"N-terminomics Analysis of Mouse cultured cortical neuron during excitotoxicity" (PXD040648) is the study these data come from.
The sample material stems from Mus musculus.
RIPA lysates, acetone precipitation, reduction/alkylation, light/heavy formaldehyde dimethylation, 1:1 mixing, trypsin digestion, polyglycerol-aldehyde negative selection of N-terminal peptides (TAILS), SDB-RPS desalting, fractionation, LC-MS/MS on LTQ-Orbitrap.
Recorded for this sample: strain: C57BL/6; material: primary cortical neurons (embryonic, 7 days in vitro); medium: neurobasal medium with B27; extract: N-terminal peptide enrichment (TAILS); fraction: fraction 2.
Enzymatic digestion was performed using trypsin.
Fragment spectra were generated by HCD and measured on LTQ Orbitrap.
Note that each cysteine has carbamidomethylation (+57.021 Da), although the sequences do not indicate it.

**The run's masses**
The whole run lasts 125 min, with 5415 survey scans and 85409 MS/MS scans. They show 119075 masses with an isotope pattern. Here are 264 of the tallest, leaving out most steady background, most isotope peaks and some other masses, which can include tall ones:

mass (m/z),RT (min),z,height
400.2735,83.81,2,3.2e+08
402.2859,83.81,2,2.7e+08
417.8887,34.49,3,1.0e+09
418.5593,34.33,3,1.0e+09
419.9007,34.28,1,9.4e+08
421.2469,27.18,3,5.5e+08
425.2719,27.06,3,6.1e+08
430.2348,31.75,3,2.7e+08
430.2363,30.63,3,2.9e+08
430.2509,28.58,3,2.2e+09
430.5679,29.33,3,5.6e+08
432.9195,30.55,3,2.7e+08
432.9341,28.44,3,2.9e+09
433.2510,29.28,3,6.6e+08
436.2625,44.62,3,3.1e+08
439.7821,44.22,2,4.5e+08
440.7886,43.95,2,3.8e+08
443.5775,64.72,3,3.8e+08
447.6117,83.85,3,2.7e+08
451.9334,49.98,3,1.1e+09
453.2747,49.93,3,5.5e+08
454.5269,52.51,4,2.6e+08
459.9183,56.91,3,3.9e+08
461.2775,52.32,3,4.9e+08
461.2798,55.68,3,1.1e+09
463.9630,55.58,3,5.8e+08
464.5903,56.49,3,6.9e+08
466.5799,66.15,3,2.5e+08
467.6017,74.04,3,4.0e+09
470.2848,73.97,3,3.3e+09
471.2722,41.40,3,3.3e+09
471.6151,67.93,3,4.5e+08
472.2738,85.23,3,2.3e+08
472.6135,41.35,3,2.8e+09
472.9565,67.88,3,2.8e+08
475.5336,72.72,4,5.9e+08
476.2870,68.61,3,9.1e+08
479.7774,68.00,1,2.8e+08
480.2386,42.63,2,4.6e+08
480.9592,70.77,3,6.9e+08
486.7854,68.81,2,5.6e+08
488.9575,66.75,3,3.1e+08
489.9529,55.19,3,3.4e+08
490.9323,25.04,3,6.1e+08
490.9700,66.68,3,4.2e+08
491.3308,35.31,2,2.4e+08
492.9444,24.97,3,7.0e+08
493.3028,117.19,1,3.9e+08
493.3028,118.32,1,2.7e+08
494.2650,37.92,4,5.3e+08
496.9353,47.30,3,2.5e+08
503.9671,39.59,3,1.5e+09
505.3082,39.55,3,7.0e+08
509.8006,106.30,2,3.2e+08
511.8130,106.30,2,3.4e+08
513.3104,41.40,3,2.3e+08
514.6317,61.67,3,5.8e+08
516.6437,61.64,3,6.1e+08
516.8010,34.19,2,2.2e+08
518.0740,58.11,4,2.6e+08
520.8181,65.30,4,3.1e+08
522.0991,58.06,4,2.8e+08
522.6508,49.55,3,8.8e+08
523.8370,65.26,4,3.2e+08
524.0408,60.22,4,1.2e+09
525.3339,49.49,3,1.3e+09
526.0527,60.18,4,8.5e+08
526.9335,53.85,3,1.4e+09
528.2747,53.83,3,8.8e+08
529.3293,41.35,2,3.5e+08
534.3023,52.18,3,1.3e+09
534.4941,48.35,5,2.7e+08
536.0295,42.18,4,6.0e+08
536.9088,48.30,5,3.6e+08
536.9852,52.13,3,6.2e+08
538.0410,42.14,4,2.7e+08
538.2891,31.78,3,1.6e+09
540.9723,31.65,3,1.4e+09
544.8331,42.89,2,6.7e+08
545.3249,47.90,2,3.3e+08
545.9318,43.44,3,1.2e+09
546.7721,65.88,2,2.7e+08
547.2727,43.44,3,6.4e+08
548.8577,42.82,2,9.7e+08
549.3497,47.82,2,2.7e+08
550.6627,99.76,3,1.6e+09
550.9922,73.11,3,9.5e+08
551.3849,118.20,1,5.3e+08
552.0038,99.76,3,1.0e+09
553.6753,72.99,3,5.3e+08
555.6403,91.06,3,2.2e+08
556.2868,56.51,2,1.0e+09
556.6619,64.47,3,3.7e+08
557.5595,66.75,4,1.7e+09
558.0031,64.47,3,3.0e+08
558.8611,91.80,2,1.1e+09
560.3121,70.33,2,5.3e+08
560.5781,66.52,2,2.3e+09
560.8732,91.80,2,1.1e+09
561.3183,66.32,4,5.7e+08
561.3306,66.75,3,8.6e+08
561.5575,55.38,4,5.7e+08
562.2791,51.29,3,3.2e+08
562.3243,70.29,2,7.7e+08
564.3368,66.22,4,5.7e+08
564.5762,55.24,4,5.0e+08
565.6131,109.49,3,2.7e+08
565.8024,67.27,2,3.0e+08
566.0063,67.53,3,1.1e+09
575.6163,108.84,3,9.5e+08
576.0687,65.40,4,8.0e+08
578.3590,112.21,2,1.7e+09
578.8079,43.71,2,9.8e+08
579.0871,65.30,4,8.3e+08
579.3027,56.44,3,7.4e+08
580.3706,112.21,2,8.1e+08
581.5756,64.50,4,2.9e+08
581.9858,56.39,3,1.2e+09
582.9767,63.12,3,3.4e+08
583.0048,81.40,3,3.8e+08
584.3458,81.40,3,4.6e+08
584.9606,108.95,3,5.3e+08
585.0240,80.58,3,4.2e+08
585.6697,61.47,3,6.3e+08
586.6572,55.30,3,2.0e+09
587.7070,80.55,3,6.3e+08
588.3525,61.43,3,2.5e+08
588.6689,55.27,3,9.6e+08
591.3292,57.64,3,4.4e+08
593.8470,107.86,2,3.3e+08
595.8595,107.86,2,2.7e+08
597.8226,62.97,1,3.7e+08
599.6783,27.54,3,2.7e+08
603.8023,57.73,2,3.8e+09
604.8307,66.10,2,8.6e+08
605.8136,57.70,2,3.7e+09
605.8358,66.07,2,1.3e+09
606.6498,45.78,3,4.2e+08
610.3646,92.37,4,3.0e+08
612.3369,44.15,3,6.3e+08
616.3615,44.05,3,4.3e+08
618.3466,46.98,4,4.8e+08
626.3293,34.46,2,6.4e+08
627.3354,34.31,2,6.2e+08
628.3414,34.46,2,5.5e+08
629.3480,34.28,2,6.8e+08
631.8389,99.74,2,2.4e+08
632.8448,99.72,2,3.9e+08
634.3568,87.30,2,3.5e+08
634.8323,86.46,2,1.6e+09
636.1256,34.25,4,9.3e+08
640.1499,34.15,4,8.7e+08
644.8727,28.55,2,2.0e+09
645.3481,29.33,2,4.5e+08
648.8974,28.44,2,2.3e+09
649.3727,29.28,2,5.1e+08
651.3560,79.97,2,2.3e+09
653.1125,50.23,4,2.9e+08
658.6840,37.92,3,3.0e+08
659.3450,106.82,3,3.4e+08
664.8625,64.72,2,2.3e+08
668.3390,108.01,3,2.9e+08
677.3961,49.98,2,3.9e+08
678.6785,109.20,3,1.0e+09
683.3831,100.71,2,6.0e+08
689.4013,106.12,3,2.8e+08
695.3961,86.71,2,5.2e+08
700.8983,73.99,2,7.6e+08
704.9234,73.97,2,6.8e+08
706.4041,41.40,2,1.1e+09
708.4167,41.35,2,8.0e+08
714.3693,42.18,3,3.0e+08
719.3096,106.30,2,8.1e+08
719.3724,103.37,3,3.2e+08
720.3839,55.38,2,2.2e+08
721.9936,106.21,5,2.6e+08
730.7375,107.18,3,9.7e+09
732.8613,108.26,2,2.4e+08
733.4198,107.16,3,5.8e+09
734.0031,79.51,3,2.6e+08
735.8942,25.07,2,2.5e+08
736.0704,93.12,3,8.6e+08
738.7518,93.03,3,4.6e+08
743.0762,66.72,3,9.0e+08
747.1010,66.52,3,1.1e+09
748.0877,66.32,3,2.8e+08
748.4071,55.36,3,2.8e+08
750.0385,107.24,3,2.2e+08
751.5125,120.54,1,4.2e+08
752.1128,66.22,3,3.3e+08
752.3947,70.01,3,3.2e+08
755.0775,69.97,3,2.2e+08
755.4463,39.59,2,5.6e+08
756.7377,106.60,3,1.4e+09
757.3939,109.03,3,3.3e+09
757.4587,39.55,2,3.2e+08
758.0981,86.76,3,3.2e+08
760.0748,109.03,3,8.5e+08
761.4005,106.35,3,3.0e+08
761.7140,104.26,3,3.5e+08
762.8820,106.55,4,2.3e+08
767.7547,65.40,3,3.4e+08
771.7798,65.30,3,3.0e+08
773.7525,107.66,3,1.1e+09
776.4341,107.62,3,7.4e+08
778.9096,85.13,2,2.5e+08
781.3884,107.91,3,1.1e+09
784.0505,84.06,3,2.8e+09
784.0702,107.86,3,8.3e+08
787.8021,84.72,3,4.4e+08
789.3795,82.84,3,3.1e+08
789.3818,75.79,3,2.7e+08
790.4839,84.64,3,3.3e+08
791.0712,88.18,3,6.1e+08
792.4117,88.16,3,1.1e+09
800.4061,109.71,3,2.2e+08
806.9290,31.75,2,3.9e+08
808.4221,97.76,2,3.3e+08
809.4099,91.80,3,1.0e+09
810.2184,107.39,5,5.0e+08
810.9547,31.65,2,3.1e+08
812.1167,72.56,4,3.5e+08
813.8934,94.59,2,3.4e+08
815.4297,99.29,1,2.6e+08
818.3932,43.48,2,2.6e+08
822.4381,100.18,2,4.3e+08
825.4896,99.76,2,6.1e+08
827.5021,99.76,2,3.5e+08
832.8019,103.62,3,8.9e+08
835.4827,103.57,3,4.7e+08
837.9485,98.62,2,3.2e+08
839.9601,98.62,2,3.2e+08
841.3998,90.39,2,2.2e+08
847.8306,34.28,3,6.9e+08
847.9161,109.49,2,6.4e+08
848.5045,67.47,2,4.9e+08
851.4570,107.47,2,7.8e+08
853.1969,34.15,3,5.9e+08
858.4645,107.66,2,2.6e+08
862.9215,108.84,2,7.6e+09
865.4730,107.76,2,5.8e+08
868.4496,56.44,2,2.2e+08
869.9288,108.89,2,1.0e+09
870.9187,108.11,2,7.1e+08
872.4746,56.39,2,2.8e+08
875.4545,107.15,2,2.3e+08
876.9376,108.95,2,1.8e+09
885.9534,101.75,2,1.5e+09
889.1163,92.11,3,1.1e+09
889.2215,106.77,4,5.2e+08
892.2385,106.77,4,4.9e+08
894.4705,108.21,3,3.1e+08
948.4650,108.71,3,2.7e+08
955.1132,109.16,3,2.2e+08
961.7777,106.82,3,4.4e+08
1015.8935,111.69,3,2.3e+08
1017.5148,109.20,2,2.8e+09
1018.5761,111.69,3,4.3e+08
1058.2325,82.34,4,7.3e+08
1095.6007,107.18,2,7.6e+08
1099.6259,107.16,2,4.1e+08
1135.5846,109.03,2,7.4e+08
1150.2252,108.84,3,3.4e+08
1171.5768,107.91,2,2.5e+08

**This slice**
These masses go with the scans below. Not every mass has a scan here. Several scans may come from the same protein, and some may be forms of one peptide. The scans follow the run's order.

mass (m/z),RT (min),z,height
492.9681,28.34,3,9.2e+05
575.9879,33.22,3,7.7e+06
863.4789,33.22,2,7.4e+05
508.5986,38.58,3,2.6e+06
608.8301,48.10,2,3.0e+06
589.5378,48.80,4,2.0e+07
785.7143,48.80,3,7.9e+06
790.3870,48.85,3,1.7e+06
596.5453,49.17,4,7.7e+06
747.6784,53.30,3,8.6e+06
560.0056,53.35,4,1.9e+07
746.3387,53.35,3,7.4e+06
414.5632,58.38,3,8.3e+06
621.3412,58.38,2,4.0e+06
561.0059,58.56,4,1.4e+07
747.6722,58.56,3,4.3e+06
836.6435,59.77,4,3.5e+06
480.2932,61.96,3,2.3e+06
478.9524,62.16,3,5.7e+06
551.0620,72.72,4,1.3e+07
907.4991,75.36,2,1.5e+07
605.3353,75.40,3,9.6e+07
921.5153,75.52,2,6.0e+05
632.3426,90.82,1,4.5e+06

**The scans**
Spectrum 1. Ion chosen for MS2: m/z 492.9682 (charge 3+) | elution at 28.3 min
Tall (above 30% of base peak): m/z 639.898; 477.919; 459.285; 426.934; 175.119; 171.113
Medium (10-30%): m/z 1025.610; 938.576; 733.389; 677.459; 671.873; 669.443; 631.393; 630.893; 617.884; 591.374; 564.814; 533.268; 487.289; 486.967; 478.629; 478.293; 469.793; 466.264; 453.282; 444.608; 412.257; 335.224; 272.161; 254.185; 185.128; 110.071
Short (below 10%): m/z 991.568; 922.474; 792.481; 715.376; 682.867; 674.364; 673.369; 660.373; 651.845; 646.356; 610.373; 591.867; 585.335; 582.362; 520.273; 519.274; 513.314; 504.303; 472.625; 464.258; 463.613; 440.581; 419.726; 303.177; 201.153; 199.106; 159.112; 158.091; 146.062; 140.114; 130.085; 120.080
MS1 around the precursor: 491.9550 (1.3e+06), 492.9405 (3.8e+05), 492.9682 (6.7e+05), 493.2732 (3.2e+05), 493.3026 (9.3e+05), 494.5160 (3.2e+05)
Proposed sequence: TPPK[Dimethyl]SPATPK[Dimethyl]QLR
Estimated probability: 90%
From: Microtubule-associated protein 2 (Map2, P20357)
Identified fragments:
y1	175.119
y5	669.443
y5++	335.224
y8	938.576
y8++	469.793
y9	1025.610
y9++	513.314
y10++	591.374
y11++	639.898
y11+++	426.934
y12+++	459.285
b2	199.106
y1-NH3	158.091
y7-H2O++	412.257
y9-H2O++	504.303
y10-H2O++	582.362
y11-H2O++	630.893
a2	171.113
precursor-H2O+++	486.967
precursor-NH3+++	487.289
internal PK[Dimethyl]	254.185
y11-H2O++ 13C	631.393

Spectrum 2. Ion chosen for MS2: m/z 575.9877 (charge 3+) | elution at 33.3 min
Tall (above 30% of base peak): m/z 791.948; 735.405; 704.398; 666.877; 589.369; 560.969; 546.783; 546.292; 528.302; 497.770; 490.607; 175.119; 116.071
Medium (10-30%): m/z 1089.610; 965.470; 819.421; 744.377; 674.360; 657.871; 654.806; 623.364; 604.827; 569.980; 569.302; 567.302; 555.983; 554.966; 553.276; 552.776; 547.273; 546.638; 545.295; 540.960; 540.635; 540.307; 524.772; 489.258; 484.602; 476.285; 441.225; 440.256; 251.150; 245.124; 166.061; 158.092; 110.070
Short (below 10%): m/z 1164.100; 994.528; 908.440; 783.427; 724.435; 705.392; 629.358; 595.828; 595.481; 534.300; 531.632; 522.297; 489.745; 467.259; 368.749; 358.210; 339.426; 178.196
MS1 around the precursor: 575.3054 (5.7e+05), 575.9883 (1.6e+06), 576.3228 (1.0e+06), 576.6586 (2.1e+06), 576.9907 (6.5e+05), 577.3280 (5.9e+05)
Proposed sequence: [Dimethyl]-DLHSK[Dimethyl]NK[Dimethyl]DDLTLSR
Estimated probability: 90%
From: Microtubule-associated protein 2 (Map2, P20357)
Identified fragments:
y1	175.119
y4	476.285
y5	589.369
y6	704.398
y7	819.421
y9	1089.610
y9++	545.295
y10++	623.364
y11++	666.877
y12++	735.405
y12+++	490.607
y13++	791.948
y13+++	528.302
b9++	569.302
y1-NH3	158.092
y2-NH3	245.124
y3-NH3	358.210
y11-H2O++	657.871
y13-NH3++	783.427
a1	116.071
precursor-H2O+++	569.980
internal LH	251.150
imm(H)	110.070

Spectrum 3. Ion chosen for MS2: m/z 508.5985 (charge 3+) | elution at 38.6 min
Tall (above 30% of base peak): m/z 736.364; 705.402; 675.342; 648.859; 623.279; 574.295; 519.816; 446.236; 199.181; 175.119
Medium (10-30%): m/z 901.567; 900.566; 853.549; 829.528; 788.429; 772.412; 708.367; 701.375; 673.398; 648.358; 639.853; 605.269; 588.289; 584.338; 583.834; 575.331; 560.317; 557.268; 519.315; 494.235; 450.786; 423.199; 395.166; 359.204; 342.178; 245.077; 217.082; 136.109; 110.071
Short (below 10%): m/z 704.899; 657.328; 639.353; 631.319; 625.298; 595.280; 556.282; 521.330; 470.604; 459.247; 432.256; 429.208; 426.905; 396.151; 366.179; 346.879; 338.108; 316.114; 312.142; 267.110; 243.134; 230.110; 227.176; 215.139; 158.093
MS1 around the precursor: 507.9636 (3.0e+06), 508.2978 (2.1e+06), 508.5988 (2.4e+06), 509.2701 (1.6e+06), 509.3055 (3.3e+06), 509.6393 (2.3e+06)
Proposed sequence: no peptide assigned

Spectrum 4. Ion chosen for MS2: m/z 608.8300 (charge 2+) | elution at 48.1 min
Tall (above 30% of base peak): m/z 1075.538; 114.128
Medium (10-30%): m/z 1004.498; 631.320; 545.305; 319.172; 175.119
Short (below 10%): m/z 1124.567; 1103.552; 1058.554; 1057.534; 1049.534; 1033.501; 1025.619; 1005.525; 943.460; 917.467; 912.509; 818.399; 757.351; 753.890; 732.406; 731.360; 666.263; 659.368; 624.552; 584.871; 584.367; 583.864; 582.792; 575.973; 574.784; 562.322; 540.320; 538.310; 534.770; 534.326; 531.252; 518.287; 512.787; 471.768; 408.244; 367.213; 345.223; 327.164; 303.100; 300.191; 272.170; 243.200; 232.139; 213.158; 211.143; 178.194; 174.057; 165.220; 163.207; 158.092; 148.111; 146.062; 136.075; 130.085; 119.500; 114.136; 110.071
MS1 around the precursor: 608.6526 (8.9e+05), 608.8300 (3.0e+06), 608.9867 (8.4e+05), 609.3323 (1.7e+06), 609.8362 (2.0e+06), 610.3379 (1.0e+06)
Proposed sequence: [Dimethyl]-LASVSADAEVAR
Estimated probability: 90%
From: Microtubule-associated protein 2 (Map2, P20357)
Identified fragments:
y1	175.119
y3	345.223
y5	545.305
y7	731.360
y8	818.399
y9	917.467
y10	1004.498
y11	1075.538
b2	213.158
b3	300.191
y1-NH3	158.092
y11-H2O	1057.534
a1	114.128

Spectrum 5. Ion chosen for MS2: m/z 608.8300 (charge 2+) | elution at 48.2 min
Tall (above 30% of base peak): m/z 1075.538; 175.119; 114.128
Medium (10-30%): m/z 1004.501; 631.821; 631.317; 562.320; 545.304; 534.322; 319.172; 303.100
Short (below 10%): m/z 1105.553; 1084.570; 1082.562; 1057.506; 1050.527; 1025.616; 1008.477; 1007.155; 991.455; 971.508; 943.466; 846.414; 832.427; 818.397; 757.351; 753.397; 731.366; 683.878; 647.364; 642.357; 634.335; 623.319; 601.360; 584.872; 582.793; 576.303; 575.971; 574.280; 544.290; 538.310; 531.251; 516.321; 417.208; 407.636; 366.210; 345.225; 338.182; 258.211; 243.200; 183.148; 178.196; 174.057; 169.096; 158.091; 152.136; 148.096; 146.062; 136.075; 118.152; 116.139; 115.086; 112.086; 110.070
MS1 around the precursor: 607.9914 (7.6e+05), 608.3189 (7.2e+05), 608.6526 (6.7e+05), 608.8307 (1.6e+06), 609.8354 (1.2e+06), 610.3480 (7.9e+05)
The same precursor as scan 4 and at about the same time. Recurring here: scan 4's y1, y3, y5, y7, y8, y10 and y11.
Proposed sequence: [Dimethyl]-LASVSADAEVAR
Estimated probability: 90%
From: Microtubule-associated protein 2 (Map2, P20357)
Identified fragments:
y1	175.119
y3	345.225
y5	545.304
y7	731.366
y8	818.397
y10	1004.501
y11	1075.538
b10	971.508
y1-NH3	158.091
a1	114.128
imm(R-NH3)	112.086

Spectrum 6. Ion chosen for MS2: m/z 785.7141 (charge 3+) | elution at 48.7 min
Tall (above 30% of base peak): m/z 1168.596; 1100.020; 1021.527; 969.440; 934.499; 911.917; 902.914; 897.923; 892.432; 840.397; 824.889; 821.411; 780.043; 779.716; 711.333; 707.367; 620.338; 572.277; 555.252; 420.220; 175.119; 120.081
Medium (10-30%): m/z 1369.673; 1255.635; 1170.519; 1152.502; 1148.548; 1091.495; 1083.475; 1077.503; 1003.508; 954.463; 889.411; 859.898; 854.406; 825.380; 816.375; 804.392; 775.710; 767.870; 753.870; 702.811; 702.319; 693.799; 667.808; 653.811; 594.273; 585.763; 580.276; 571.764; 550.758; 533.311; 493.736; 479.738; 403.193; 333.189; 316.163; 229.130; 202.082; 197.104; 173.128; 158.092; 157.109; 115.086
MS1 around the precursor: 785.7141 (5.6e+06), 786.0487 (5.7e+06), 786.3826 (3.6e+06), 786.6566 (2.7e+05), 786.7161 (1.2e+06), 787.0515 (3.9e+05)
Proposed sequence: RGVSGDREENSFSLNSSISSAR
Estimated probability: 99%
From: Microtubule-associated protein 2 (Map2, P20357)
Identified fragments:
y1	175.119
y3	333.189
y4	420.220
y6	620.338
y7	707.367
y8	821.411
y9	934.499
y10	1021.527
y11	1168.596
y12	1255.635
y13	1369.673
y16++	892.432
y21++	1100.020
b5++	229.130
b6	572.277
b9++	493.736
b10++	550.758
b11++	594.273
b12++	667.808
b14++	767.870
b15++	824.889
b17++	911.917
y1-H2O	157.109
y1-NH3	158.092
y3-NH3	316.163
y4-NH3	403.193
y8-NH3	804.392
y10-H2O	1003.508
y21-NH3++	1091.495
b2-NH3	197.104
b6-NH3	555.252
b8-NH3	840.397
b9-NH3	969.440
b10-NH3	1083.475
b11-NH3	1170.519
b11-NH3++	585.763
b13-H2O++	702.319
b13-NH3++	702.811
b15-NH3++	816.375
b16-NH3++	859.898
b17-H2O++	902.914
precursor-H2O+++	779.716
precursor-NH3+++	780.043
internal NS	202.082
imm(F)	120.081

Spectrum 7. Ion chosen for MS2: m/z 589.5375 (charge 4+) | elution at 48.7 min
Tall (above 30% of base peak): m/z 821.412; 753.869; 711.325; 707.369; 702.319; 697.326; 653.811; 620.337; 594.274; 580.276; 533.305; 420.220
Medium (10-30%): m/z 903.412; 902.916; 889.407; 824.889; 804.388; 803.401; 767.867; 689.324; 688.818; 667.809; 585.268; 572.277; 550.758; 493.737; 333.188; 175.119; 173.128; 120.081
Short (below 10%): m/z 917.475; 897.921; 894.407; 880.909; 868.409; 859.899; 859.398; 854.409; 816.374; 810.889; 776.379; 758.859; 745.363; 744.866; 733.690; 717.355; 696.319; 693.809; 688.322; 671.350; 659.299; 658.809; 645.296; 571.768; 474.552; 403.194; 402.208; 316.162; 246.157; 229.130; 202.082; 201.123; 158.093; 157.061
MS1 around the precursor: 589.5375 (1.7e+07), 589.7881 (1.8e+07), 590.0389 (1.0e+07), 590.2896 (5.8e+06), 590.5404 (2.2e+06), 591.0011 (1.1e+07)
Same neutral mass as scan 6, at another charge and at about the same time. Recurring here: that scan's b14++, b15++, y1, y3, y4, y6, y7 and y8.
Proposed sequence: RGVSGDREENSFSLNSSISSAR
Estimated probability: 99%
From: Microtubule-associated protein 2 (Map2, P20357)
Identified fragments:
y1	175.119
y2	246.157
y3	333.188
y4	420.220
y5	533.305
y6	620.337
y7	707.369
y8	821.412
b5++	229.130
b6	572.277
b9++	493.737
b10++	550.758
b11++	594.274
b12++	667.809
b13++	711.325
b13+++	474.552
b14++	767.867
b15++	824.889
b16++	868.409
y1-NH3	158.093
y3-NH3	316.162
y4-H2O	402.208
y4-NH3	403.194
y8-H2O	803.401
y8-NH3	804.388
y9-NH3	917.475
b11-H2O++	585.268
b12-H2O++	658.809
b12-NH3++	659.299
b13-H2O++	702.319
b14-H2O++	758.859
b15-NH3++	816.374
b16-H2O++	859.398
b16-NH3++	859.899
b17-H2O++	902.916
b17-NH3++	903.412
internal SL-CO	173.128
internal SL	201.123
internal NS	202.082
imm(F)	120.081

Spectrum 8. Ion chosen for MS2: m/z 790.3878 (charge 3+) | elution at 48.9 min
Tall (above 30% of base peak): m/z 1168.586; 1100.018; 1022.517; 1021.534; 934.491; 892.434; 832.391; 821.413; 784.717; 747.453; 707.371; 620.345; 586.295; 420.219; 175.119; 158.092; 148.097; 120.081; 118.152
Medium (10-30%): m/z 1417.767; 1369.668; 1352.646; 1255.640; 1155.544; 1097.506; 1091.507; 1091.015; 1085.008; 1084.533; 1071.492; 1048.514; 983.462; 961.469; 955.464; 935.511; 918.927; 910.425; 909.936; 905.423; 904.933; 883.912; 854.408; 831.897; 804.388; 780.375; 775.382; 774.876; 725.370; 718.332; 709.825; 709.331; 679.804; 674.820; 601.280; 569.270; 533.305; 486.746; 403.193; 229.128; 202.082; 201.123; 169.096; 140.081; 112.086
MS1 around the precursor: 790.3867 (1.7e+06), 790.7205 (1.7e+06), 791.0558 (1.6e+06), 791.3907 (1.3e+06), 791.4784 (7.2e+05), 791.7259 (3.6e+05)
Relative to scan 7, this peptide measures about 14.02 Da heavier. Recurring here: that scan's y1, y4, y5, y6, y7 and y8. Shifted by that mass, divided by the ion's charge: scan 7's b6 to 586.295, b11++ to 601.280, b12++ to 674.820, b13++ to 718.332, b14++ to 774.876.
Proposed sequence: R[Methyl]GVSGDREENSFSLNSSISSAR
Estimated probability: 65%
Next best: RGVSGD[Methyl]REENSFSLNSSISSAR (20%)
From: Microtubule-associated protein 2 (Map2, P20357)
Identified fragments for the first candidate:
y1	175.119
y4	420.219
y5	533.305
y6	620.345
y7	707.371
y8	821.413
y9	934.491
y10	1021.534
y11	1168.586
y12	1255.640
y13	1369.668
y16++	892.434
y20++	1071.492
y21++	1100.018
b6	586.295
b11++	601.280
b12++	674.820
b13++	718.332
b14++	774.876
b15++	831.897
b17++	918.927
y1-NH3	158.092
y2-NH3	229.128
y4-NH3	403.193
y8-NH3	804.388
y13-NH3	1352.646
y16-NH3++	883.912
y21-H2O++	1091.015
y21-NH3++	1091.507
b6-NH3	569.270
b7-NH3	725.370
b8-NH3	854.408
b9-NH3	983.462
b10-NH3	1097.506
b13-H2O++	709.331
b13-NH3++	709.825
b17-H2O++	909.936
b17-NH3++	910.425
precursor-NH3+++	784.717
internal SL	201.123
internal NS	202.082
imm(R-NH3)	112.086
imm(F)	120.081
b14++ 13C	775.382

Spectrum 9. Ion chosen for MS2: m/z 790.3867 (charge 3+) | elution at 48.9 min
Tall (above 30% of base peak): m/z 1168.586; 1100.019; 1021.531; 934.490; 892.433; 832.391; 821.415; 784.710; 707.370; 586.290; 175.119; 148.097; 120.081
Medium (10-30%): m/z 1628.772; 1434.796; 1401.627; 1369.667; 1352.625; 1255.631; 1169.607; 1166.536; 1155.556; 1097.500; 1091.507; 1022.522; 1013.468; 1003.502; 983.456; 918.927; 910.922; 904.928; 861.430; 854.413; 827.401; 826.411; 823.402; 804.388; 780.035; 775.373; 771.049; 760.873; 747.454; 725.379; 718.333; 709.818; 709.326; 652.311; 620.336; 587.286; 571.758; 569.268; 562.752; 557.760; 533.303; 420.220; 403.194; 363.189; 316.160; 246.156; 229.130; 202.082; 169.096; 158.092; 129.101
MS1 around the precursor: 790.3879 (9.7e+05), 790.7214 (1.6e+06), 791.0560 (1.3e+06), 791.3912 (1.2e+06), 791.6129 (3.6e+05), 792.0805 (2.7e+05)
Compared with scan 7, this peptide measures about 14.02 Da heavier. Shared peaks include scan 7's y1, y2, y4, y5, y6, y7 and y8. Shifted by that mass, divided by the ion's charge: that scan's b6 to 586.290, b10++ to 557.760, b13++ to 718.333.
Proposed sequence: R[Methyl]GVSGDREENSFSLNSSISSAR
Estimated probability: 75%
Next best: RGVSGD[Methyl]REENSFSLNSSISSAR (10%)
From: Microtubule-associated protein 2 (Map2, P20357)
Identified fragments for the first candidate:
y1	175.119
y2	246.156
y4	420.220
y5	533.303
y6	620.336
y7	707.370
y8	821.415
y9	934.490
y10	1021.531
y11	1168.586
y12	1255.631
y13	1369.667
y16++	892.433
y21++	1100.019
b6	586.290
b10++	557.760
b13++	718.333
b17++	918.927
y1-NH3	158.092
y2-NH3	229.130
y3-NH3	316.160
y4-NH3	403.194
y8-NH3	804.388
y10-H2O	1003.502
y13-NH3	1352.625
y19-NH3++	1013.468
y21-NH3++	1091.507
b6-NH3	569.268
b7-NH3	725.379
b7-NH3++	363.189
b8-NH3	854.413
b9-NH3	983.456
b10-NH3	1097.500
b13-H2O++	709.326
b13-NH3++	709.818
precursor-NH3+++	784.710
internal NS	202.082
imm(F)	120.081

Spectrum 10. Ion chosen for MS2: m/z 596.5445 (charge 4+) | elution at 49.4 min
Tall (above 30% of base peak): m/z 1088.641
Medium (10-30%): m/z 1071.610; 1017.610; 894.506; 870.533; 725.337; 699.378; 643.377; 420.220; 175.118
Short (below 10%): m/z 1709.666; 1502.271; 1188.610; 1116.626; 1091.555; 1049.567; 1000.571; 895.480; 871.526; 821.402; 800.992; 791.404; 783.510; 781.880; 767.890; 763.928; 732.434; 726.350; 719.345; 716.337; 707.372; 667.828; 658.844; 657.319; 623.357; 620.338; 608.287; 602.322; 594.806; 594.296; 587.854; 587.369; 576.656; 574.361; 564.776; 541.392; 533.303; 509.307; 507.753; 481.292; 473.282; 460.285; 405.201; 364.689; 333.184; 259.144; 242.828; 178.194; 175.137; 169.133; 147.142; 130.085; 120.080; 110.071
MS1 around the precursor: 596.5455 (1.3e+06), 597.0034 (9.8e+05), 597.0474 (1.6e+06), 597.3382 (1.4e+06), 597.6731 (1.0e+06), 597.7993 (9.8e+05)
Proposed sequence: RGVSGDRE[Methyl]E[Methyl]NSFSLNSSISSAR
Estimated probability: 30%
Next best: RGVSGD[Methyl]RE[Methyl]ENSFSLNSSISSAR (15%); RGVSGD[Methyl]REE[Methyl]NSFSLNSSISSAR (15%); R[Methyl]GVSGD[Methyl]REENSFSLNSSISSAR (5%)
From: Microtubule-associated protein 2 (Map2, P20357), if the peptide is right
Identified fragments for the first candidate:
y1	175.118
y3	333.184
y4	420.220
y5	533.303
y6	620.338
y7	707.372
y8	821.402
b7++	364.689
b9++	507.753
b10++	564.776
b11++	608.287
b13++	725.337
b14++	781.880
y6-H2O	602.322
b13-H2O++	716.337
imm(F)	120.080

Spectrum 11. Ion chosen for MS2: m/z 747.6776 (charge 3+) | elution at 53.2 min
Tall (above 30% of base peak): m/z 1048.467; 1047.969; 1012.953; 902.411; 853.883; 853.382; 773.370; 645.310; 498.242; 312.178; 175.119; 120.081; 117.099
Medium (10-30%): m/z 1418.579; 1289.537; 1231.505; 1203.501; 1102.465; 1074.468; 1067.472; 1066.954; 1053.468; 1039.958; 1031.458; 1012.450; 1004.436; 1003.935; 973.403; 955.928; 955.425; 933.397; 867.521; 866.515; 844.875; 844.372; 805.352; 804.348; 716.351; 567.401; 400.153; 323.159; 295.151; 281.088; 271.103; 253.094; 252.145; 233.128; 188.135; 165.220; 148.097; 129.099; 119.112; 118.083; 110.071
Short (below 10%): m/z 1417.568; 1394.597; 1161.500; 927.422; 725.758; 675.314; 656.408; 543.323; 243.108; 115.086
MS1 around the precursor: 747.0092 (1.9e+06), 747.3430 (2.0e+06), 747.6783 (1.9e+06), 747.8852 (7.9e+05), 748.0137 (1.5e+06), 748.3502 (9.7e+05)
Proposed sequence: [Dimethyl:2H(4)]-NANGFPYREEEEGAFGEHR
Estimated probability: 90%
From: Microtubule-associated protein 2 (Map2, P20357)
Identified fragments:
y1	175.119
y2	312.178
y4	498.242
y5	645.310
y5++	323.159
y6	716.351
y7	773.370
y8	902.411
y9	1031.458
y11	1289.537
y14++	853.382
y16++	955.425
y17++	1012.450
y18++	1047.969
y2-NH3	295.151
y14-H2O++	844.372
y14-NH3++	844.875
y17-NH3++	1003.935
a1	119.112
internal ANG	243.108
internal PYREE	675.314
internal PYREEE	804.348
imm(H)	110.071
imm(F)	120.081
y14++ 13C	853.883
y16++ 13C	955.928
y17-NH3++ 13C	1004.436
y17++ 13C	1012.953

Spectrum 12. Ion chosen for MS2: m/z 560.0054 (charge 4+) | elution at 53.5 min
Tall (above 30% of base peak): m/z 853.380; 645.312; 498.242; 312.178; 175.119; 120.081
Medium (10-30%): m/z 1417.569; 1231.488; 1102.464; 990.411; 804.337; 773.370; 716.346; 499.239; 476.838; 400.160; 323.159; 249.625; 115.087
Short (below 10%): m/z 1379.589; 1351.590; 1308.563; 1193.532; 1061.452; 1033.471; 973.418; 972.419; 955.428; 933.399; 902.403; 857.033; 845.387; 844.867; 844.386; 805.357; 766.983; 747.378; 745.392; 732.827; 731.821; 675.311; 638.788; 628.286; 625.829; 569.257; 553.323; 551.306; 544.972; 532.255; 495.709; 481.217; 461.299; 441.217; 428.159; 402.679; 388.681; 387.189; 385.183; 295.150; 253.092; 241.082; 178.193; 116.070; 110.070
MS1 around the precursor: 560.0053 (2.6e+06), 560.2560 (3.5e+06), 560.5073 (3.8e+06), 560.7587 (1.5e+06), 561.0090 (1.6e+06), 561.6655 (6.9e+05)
Relative to scan 11, this peptide measures about 4.02 Da lighter. Shared peaks include scan 11's y2, y4, y5, y5++, y6, y7, y14++ and y16++.
Proposed sequence: [Dimethyl]-NANGFPYREEEEGAFGEHR
Estimated probability: 90%
From: Microtubule-associated protein 2 (Map2, P20357)
Identified fragments:
y1	175.119
y2	312.178
y3	441.217
y4	498.242
y4++	249.625
y5	645.312
y5++	323.159
y6	716.346
y7	773.370
y7++	387.189
y14++	853.380
y14+++	569.257
y16++	955.428
b4	385.183
b5	532.255
b12++	732.827
y2-NH3	295.150
y4-NH3	481.217
y5-NH3	628.286
y14-NH3++	844.867
a1	115.087
internal PYREE	675.311
imm(H)	110.070
imm(F)	120.081

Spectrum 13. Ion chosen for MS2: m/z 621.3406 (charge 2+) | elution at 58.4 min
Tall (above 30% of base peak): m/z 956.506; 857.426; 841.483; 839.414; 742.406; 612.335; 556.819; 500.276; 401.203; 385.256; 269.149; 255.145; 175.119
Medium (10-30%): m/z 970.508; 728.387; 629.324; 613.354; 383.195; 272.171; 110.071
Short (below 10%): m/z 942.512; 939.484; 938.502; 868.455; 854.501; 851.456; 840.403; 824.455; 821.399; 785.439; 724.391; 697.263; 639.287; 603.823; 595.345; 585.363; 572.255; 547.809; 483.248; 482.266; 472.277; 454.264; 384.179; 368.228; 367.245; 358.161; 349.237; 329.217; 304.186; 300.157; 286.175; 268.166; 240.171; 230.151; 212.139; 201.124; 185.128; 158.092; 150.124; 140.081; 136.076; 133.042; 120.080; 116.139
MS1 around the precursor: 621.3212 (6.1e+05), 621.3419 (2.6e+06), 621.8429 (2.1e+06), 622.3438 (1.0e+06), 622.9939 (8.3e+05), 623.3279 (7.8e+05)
Proposed sequence: EK[Dimethyl]DVLEDIPR
Estimated probability: 90%
From: Microtubule-associated protein 2 (Map2, P20357)
Identified fragments:
y1	175.119
y2	272.171
y3	385.256
y5	629.324
y7	841.483
y8	956.506
y9++	556.819
b2	286.175
b3	401.203
b4	500.276
b5	613.354
b7	857.426
b8	970.508
y1-NH3	158.092
y2-NH3	255.145
y3-H2O	367.245
y3-NH3	368.228
y7-NH3	824.455
y8-H2O	938.502
y8-NH3	939.484
y9-H2O++	547.809
b2-H2O	268.166
b2-NH3	269.149
b3-H2O	383.195
b3-NH3	384.179
b4-H2O	482.266
b4-NH3	483.248
b5-H2O	595.345
b6-H2O	724.391
b7-H2O	839.414
b7-NH3	840.403
a4	472.277
a5	585.363
a8	942.512
precursor-H2O++	612.335
internal LED	358.161

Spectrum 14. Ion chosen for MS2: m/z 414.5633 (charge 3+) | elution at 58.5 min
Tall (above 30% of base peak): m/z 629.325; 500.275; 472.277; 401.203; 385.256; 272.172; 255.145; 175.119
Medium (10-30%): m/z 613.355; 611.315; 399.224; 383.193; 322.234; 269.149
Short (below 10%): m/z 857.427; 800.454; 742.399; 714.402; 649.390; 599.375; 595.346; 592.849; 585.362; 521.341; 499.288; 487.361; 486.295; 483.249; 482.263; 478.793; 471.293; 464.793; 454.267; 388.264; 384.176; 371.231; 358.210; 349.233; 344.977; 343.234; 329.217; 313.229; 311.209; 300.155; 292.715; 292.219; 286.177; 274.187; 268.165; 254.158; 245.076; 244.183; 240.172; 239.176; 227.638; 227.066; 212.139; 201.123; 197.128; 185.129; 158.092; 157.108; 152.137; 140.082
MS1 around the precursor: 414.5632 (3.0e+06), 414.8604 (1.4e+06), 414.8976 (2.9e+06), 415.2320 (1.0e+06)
The same neutral mass as scan 13, at another charge and at about the same time. Shared peaks include that scan's b3, b4, b5, b7, y1, y2, y3 and y5.
Proposed sequence: EK[Dimethyl]DVLEDIPR
Estimated probability: 90%
From: Microtubule-associated protein 2 (Map2, P20357)
Identified fragments:
y1	175.119
y2	272.172
y3	385.256
y5	629.325
b2	286.177
b3	401.203
b4	500.275
b5	613.355
b6	742.399
b7	857.427
y1-H2O	157.108
y1-NH3	158.092
y2-NH3	255.145
y5-H2O	611.315
b2-H2O	268.165
b2-NH3	269.149
b3-H2O	383.193
b3-NH3	384.176
b4-H2O	482.263
b4-NH3	483.249
b5-H2O	595.346
a4	472.277
a5	585.362
a6	714.402
internal ED-H2O	227.066
internal ED	245.076
internal K[Dimethyl]DV	371.231

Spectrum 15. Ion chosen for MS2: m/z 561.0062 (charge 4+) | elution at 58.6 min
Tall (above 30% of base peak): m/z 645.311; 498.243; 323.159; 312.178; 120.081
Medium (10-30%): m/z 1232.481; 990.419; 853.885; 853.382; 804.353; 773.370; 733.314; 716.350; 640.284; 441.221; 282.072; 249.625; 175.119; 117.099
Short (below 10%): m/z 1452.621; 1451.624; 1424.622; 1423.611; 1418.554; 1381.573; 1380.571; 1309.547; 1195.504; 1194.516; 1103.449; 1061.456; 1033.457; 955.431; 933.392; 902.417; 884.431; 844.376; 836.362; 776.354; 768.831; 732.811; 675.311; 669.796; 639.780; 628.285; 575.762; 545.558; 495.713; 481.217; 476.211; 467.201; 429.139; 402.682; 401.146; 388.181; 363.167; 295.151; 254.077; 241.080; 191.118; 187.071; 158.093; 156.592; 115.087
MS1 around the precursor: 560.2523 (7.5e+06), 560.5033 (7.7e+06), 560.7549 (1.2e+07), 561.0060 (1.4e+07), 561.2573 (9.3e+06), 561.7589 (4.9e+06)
The same neutral mass as scan 11, at another charge, but 5 min later. The peaks in common include scan 11's y4, y5, y5++, y6, y7, y8, y14++ and y16++.
Proposed sequence: [Dimethyl:2H(4)]-NANGFPYREEEEGAFGEHR
Estimated probability: 90%
From: Microtubule-associated protein 2 (Map2, P20357)
Identified fragments:
y1	175.119
y2	312.178
y2++	156.592
y3	441.221
y4	498.243
y4++	249.625
y5	645.311
y5++	323.159
y6	716.350
y7	773.370
y8	902.417
y14++	853.382
y16++	955.431
y1-NH3	158.093
y2-NH3	295.151
y4-NH3	481.217
y5-NH3	628.285
y14-H2O++	844.376
internal EG	187.071
internal PYREE	675.311
internal PYREEE	804.353
imm(F)	120.081
y14++ 13C	853.885

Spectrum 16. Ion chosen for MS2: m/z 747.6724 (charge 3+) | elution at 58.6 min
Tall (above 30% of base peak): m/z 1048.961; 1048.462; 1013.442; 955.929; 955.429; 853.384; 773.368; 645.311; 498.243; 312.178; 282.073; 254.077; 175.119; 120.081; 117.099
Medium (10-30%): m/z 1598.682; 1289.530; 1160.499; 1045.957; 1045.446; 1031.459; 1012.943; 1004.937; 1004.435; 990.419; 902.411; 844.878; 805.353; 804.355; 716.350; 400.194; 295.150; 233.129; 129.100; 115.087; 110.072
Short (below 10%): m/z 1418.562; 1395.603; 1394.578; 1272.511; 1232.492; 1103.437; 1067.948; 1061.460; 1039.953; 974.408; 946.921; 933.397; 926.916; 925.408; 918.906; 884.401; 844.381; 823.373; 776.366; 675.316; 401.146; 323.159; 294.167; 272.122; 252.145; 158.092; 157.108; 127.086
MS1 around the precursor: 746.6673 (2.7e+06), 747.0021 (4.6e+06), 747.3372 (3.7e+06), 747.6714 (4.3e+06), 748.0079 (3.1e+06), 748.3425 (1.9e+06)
Same neutral mass as scan 15, in a different charge state and at about the same time. The peaks in common include scan 15's y4, y5, y5++, y6, y7, y8, y14++ and y16++.
Proposed sequence: [Dimethyl:2H(4)]-NANGFPYREEEEGAFGEHR
Estimated probability: 90%
From: Microtubule-associated protein 2 (Map2, P20357)
Identified fragments:
y1	175.119
y2	312.178
y4	498.243
y5	645.311
y5++	323.159
y6	716.350
y7	773.368
y8	902.411
y9	1031.459
y10	1160.499
y11	1289.530
y14++	853.384
y15++	926.916
y16++	955.429
y1-H2O	157.108
y1-NH3	158.092
y2-H2O	294.167
y2-NH3	295.150
y8-H2O	884.401
y9-H2O	1013.442
y11-NH3	1272.511
y14-H2O++	844.381
y14-NH3++	844.878
y16-NH3++	946.921
internal PYREEE	804.355
imm(H)	110.072
imm(F)	120.081
internal PYREEE 13C	805.353
y16++ 13C	955.929

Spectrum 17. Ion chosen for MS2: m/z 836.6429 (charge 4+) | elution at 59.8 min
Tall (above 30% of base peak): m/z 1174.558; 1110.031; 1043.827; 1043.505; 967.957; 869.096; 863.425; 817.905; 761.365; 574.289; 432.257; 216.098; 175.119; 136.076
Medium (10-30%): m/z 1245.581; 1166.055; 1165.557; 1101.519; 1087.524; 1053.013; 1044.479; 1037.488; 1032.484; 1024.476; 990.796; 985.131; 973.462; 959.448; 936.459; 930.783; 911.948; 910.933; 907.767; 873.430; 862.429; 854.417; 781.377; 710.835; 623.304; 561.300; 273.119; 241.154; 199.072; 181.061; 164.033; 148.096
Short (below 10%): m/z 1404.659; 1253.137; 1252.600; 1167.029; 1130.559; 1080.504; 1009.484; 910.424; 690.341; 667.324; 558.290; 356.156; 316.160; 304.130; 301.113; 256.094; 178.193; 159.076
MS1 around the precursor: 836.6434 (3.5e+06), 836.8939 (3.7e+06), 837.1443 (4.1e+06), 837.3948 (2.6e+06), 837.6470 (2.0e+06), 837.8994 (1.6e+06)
Proposed sequence: SQGTYSDTK[Dimethyl]ENGINGELTSADRETAEEVSAR
Estimated probability: 85%
From: Microtubule-associated protein 2 (Map2, P20357)
Identified fragments:
y1	175.119
y4	432.257
y5	561.300
y6	690.341
y7	761.365
y8	862.429
y10++	574.289
y12++	667.324
y13++	710.835
y15++	817.905
y17++	910.933
y18++	967.957
y20++	1053.013
y21++	1110.031
y22++	1174.558
y23++	1252.600
y24+++	869.096
y26+++	936.459
y27+++	990.796
y28+++	1024.476
y29+++	1043.505
b2	216.098
b3	273.119
y3-NH3	316.160
y9-H2O	973.462
y10-NH3	1130.559
y11-NH3	1245.581
y16-H2O++	873.430
y18-NH3++	959.448
y20-NH3++	1044.479
y21-NH3++	1101.519
y22-H2O++	1165.557
y22-NH3++	1166.055
b2-NH3	199.072
b3-NH3	256.094
b4-H2O	356.156
b20-H2O++	1032.484
internal GT	159.076
internal ENG	301.113
imm(Y)	136.076

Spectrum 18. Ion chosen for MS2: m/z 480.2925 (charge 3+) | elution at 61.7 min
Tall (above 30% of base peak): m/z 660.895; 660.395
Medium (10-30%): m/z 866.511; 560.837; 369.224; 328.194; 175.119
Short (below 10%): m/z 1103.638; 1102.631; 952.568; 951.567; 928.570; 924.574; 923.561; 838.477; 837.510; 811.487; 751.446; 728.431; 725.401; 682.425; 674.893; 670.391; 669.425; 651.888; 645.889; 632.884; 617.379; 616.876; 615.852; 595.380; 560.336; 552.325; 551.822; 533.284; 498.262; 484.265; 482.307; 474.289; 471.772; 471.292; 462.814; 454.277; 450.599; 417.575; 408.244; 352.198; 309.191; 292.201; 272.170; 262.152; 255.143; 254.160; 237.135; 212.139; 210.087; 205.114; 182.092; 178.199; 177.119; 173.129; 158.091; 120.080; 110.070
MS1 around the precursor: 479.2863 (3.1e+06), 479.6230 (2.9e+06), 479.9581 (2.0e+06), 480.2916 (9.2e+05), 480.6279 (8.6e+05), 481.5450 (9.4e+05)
Proposed sequence: [Dimethyl:2H(4)]-SSLPRPSSILPPR
Estimated probability: 90%
From: Microtubule-associated protein 2 (Map2, P20357)
Identified fragments:
y1	175.119
y2	272.170
y3	369.224
y4	482.307
y6	682.425
y8	866.511
y10++	560.336
y11++	616.876
y12++	660.395
b12++	632.884
y1-NH3	158.091
y2-H2O	254.160
y2-NH3	255.143
y3-NH3	352.198
y7-H2O	751.446
y10-NH3	1102.631
y10-NH3++	551.822
precursor-H2O+++	474.289
internal SLPR	454.277

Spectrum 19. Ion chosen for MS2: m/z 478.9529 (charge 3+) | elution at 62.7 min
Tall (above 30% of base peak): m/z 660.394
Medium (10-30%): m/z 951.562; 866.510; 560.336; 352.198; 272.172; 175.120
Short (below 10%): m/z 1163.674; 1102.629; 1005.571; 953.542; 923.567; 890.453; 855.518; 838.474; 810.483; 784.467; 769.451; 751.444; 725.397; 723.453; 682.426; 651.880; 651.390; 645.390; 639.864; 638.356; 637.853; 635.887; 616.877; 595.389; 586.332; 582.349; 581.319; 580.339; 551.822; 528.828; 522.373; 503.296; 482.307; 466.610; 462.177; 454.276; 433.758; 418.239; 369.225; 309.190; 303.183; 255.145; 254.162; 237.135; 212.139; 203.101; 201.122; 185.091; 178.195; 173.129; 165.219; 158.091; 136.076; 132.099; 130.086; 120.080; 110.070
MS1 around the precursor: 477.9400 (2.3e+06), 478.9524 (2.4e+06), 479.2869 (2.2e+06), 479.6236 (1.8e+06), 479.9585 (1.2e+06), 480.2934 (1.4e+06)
Compared with scan 18, the neutral mass is about 4.02 Da lighter. The peaks in common include scan 18's y2, y3, y4, y6, y8, y10++, y11++ and y12++.
Proposed sequence: [Dimethyl]-SSLPRPSSILPPR
Estimated probability: 90%
From: Microtubule-associated protein 2 (Map2, P20357)
Identified fragments:
y1	175.120
y2	272.172
y3	369.225
y4	482.307
y5	595.389
y6	682.426
y7	769.451
y8	866.510
y8++	433.758
y10++	560.336
y11++	616.877
y12++	660.394
b2	203.101
b9	953.542
b11	1163.674
b11++	582.349
y1-NH3	158.091
y2-H2O	254.162
y2-NH3	255.145
y3-NH3	352.198
y7-H2O	751.444
y9-NH3++	503.296
y10-NH3	1102.629
y10-NH3++	551.822
y12-H2O++	651.390
y12-NH3++	651.880
b2-H2O	185.091
internal SL-CO	173.129
internal SL	201.122
internal SLPR	454.276

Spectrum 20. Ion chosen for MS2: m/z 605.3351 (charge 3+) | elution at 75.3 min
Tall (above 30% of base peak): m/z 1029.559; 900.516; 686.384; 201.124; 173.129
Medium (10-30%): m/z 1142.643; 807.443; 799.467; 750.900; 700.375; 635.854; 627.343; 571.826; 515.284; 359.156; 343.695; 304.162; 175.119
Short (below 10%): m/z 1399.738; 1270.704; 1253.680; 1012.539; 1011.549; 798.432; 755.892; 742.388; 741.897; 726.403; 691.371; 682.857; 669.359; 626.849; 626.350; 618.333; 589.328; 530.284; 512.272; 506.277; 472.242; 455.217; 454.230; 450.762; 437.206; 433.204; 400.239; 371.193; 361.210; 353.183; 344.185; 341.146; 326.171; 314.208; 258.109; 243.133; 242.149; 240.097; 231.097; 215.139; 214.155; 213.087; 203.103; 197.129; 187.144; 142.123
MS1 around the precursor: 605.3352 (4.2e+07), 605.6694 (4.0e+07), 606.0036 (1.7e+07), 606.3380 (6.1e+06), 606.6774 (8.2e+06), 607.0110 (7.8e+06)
Proposed sequence: SILTEQLETIPK[Dimethyl]EER
Estimated probability: 90%
From: Microtubule-associated protein 2 (Map2, P20357)
Identified fragments:
y1	175.119
y2	304.162
y3	433.204
y4	589.328
y5	686.384
y5++	343.695
y6	799.467
y6++	400.239
y7	900.516
y7++	450.762
y8	1029.559
y8++	515.284
y9	1142.643
y9++	571.826
y10	1270.704
y10++	635.854
y11	1399.738
y11++	700.375
y12++	750.900
y13++	807.443
b2	201.124
b3	314.208
y5-NH3	669.359
y8-H2O	1011.549
y8-NH3	1012.539
y8-H2O++	506.277
y10-NH3	1253.680
y10-H2O++	626.849
y10-NH3++	627.343
y11-H2O++	691.371
y12-H2O++	741.897
y12-NH3++	742.388
y13-H2O++	798.432
a2	173.129
internal LT-CO	187.144
internal LT-H2O	197.129
internal TE-CO	203.103
internal TE-H2O	213.087
internal QL-CO	214.155
internal LT	215.139
internal TE	231.097
internal EQ-H2O	240.097
internal QL	242.149
internal LE	243.133
internal EQ	258.109
internal LTE-H2O	326.171
internal TEQ-H2O	341.146
internal LTE	344.185
internal EQL-H2O	353.183
internal TEQ	359.156
internal EQL	371.193
internal LTEQ	472.242
internal PK[Dimethyl]EE	512.272

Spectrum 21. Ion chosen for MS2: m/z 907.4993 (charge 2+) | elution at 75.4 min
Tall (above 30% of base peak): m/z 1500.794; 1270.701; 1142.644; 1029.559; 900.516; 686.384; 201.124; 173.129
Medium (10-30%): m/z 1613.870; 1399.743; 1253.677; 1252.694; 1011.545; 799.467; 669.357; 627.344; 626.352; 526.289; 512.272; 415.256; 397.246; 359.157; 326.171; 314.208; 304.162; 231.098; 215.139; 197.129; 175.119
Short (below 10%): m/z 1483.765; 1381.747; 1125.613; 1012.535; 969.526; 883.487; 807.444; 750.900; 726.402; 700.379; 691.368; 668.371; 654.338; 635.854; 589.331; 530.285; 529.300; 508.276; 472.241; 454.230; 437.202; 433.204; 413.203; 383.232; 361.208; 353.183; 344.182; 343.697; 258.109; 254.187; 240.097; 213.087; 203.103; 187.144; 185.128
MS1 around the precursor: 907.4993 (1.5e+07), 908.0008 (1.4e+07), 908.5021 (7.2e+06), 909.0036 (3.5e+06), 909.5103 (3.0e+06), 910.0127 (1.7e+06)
Same neutral mass as scan 20, at another charge and at about the same time. The peaks in common include that scan's y8, y9, y10, y10++, y11, y11++, y12++ and y13++.
Proposed sequence: SILTEQLETIPK[Dimethyl]EER
Estimated probability: 90%
From: Microtubule-associated protein 2 (Map2, P20357)
Identified fragments:
y1	175.119
y2	304.162
y3	433.204
y4	589.331
y5	686.384
y6	799.467
y7	900.516
y8	1029.559
y9	1142.644
y10	1270.701
y10++	635.854
y11	1399.743
y11++	700.379
y12	1500.794
y12++	750.900
y13	1613.870
y13++	807.444
b2	201.124
b3	314.208
b4	415.256
y5-H2O	668.371
y5-NH3	669.357
y7-NH3	883.487
y8-H2O	1011.545
y8-NH3	1012.535
y9-NH3	1125.613
y10-H2O	1252.694
y10-NH3	1253.677
y10-NH3++	627.344
y11-H2O++	691.368
y12-NH3	1483.765
b4-H2O	397.246
b5-H2O	526.289
a2	173.129
internal LT-CO	187.144
internal LT-H2O	197.129
internal TE-CO	203.103
internal TE-H2O	213.087
internal LT	215.139
internal TE	231.098
internal EQ-H2O	240.097
internal PK[Dimethyl]	254.187
internal EQ	258.109
internal LTE-H2O	326.171
internal LTE	344.182
internal TEQ	359.157
internal PK[Dimethyl]E	383.232
internal LTEQ	472.241
internal PK[Dimethyl]EE	512.272

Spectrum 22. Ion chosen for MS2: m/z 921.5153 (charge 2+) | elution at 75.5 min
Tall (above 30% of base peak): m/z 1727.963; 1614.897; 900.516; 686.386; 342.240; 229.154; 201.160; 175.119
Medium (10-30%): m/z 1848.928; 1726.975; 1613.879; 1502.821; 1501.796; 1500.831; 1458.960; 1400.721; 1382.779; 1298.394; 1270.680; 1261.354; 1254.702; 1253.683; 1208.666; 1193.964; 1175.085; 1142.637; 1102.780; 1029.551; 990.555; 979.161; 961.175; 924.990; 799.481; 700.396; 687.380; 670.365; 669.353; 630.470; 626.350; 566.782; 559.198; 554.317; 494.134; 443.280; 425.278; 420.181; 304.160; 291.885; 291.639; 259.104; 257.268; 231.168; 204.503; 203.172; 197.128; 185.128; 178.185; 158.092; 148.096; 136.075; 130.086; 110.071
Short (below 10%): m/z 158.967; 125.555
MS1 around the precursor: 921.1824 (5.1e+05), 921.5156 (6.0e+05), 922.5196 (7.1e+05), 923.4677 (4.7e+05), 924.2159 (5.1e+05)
Compared with scan 21, the neutral mass is about 28.03 Da heavier. Shared peaks include scan 21's y2, y5, y6, y7, y8, y9, y10 and y13. Shifted by that mass: that scan's b2 to 229.154, b3 to 342.240, b4 to 443.280.
Proposed sequence: [Dimethyl]-SILTEQLETIPK[Dimethyl]EER
Estimated probability: 90%
From: Microtubule-associated protein 2 (Map2, P20357)
Identified fragments:
y1	175.119
y2	304.160
y5	686.386
y6	799.481
y7	900.516
y8	1029.551
y9	1142.637
y10	1270.680
y13	1613.879
y14	1726.975
b2	229.154
b3	342.240
b4	443.280
b6	700.396
b11	1253.683
y1-NH3	158.092
y5-NH3	669.353
b4-H2O	425.278
b5-H2O	554.317
a2	201.160

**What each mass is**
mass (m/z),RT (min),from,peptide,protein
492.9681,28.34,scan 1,TPPK[Dimethyl]SPATPK[Dimethyl]QLR,Map2
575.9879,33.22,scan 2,[Dimethyl]-DLHSK[Dimethyl]NK[Dimethyl]DDLTLSR,Map2
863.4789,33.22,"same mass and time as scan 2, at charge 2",[Dimethyl]-DLHSK[Dimethyl]NK[Dimethyl]DDLTLSR,Map2
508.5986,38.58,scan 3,unknown,-
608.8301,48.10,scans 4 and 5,[Dimethyl]-LASVSADAEVAR,Map2
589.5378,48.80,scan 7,RGVSGDREENSFSLNSSISSAR,Map2
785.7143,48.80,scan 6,RGVSGDREENSFSLNSSISSAR,Map2
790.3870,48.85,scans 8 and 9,R[Methyl]GVSGDREENSFSLNSSISSAR (site uncertain),Map2
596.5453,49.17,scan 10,RGVSGDRE[Methyl]E[Methyl]NSFSLNSSISSAR (only a guess),"Map2, if the peptide is right"
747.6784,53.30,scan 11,[Dimethyl:2H(4)]-NANGFPYREEEEGAFGEHR,Map2
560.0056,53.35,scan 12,[Dimethyl]-NANGFPYREEEEGAFGEHR,Map2
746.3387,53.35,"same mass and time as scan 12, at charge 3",[Dimethyl]-NANGFPYREEEEGAFGEHR,Map2
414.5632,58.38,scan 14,EK[Dimethyl]DVLEDIPR,Map2
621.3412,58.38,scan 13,EK[Dimethyl]DVLEDIPR,Map2
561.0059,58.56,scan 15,[Dimethyl:2H(4)]-NANGFPYREEEEGAFGEHR,Map2
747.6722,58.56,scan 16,[Dimethyl:2H(4)]-NANGFPYREEEEGAFGEHR,Map2
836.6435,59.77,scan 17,SQGTYSDTK[Dimethyl]ENGINGELTSADRETAEEVSAR,Map2
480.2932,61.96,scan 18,[Dimethyl:2H(4)]-SSLPRPSSILPPR,Map2
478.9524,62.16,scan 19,[Dimethyl]-SSLPRPSSILPPR,Map2
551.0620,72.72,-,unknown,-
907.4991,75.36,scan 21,SILTEQLETIPK[Dimethyl]EER,Map2
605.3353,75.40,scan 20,SILTEQLETIPK[Dimethyl]EER,Map2
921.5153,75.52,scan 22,[Dimethyl]-SILTEQLETIPK[Dimethyl]EER,Map2
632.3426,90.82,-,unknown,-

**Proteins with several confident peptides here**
- Scans 1, 2, 4, 5, 6, 7, 8, 9, 11, 12, 13, 14, 15, 16, 17, 18, 19, 20, 21 and 22: 9 peptides of Microtubule-associated protein 2 (Map2, P20357). These scans cover residues 44-93, 292-301, 673-686, 821-832, 1403-1417, 1544-1578 and 1650-1662 of its 1828 residues. Scan 10 may belong here too.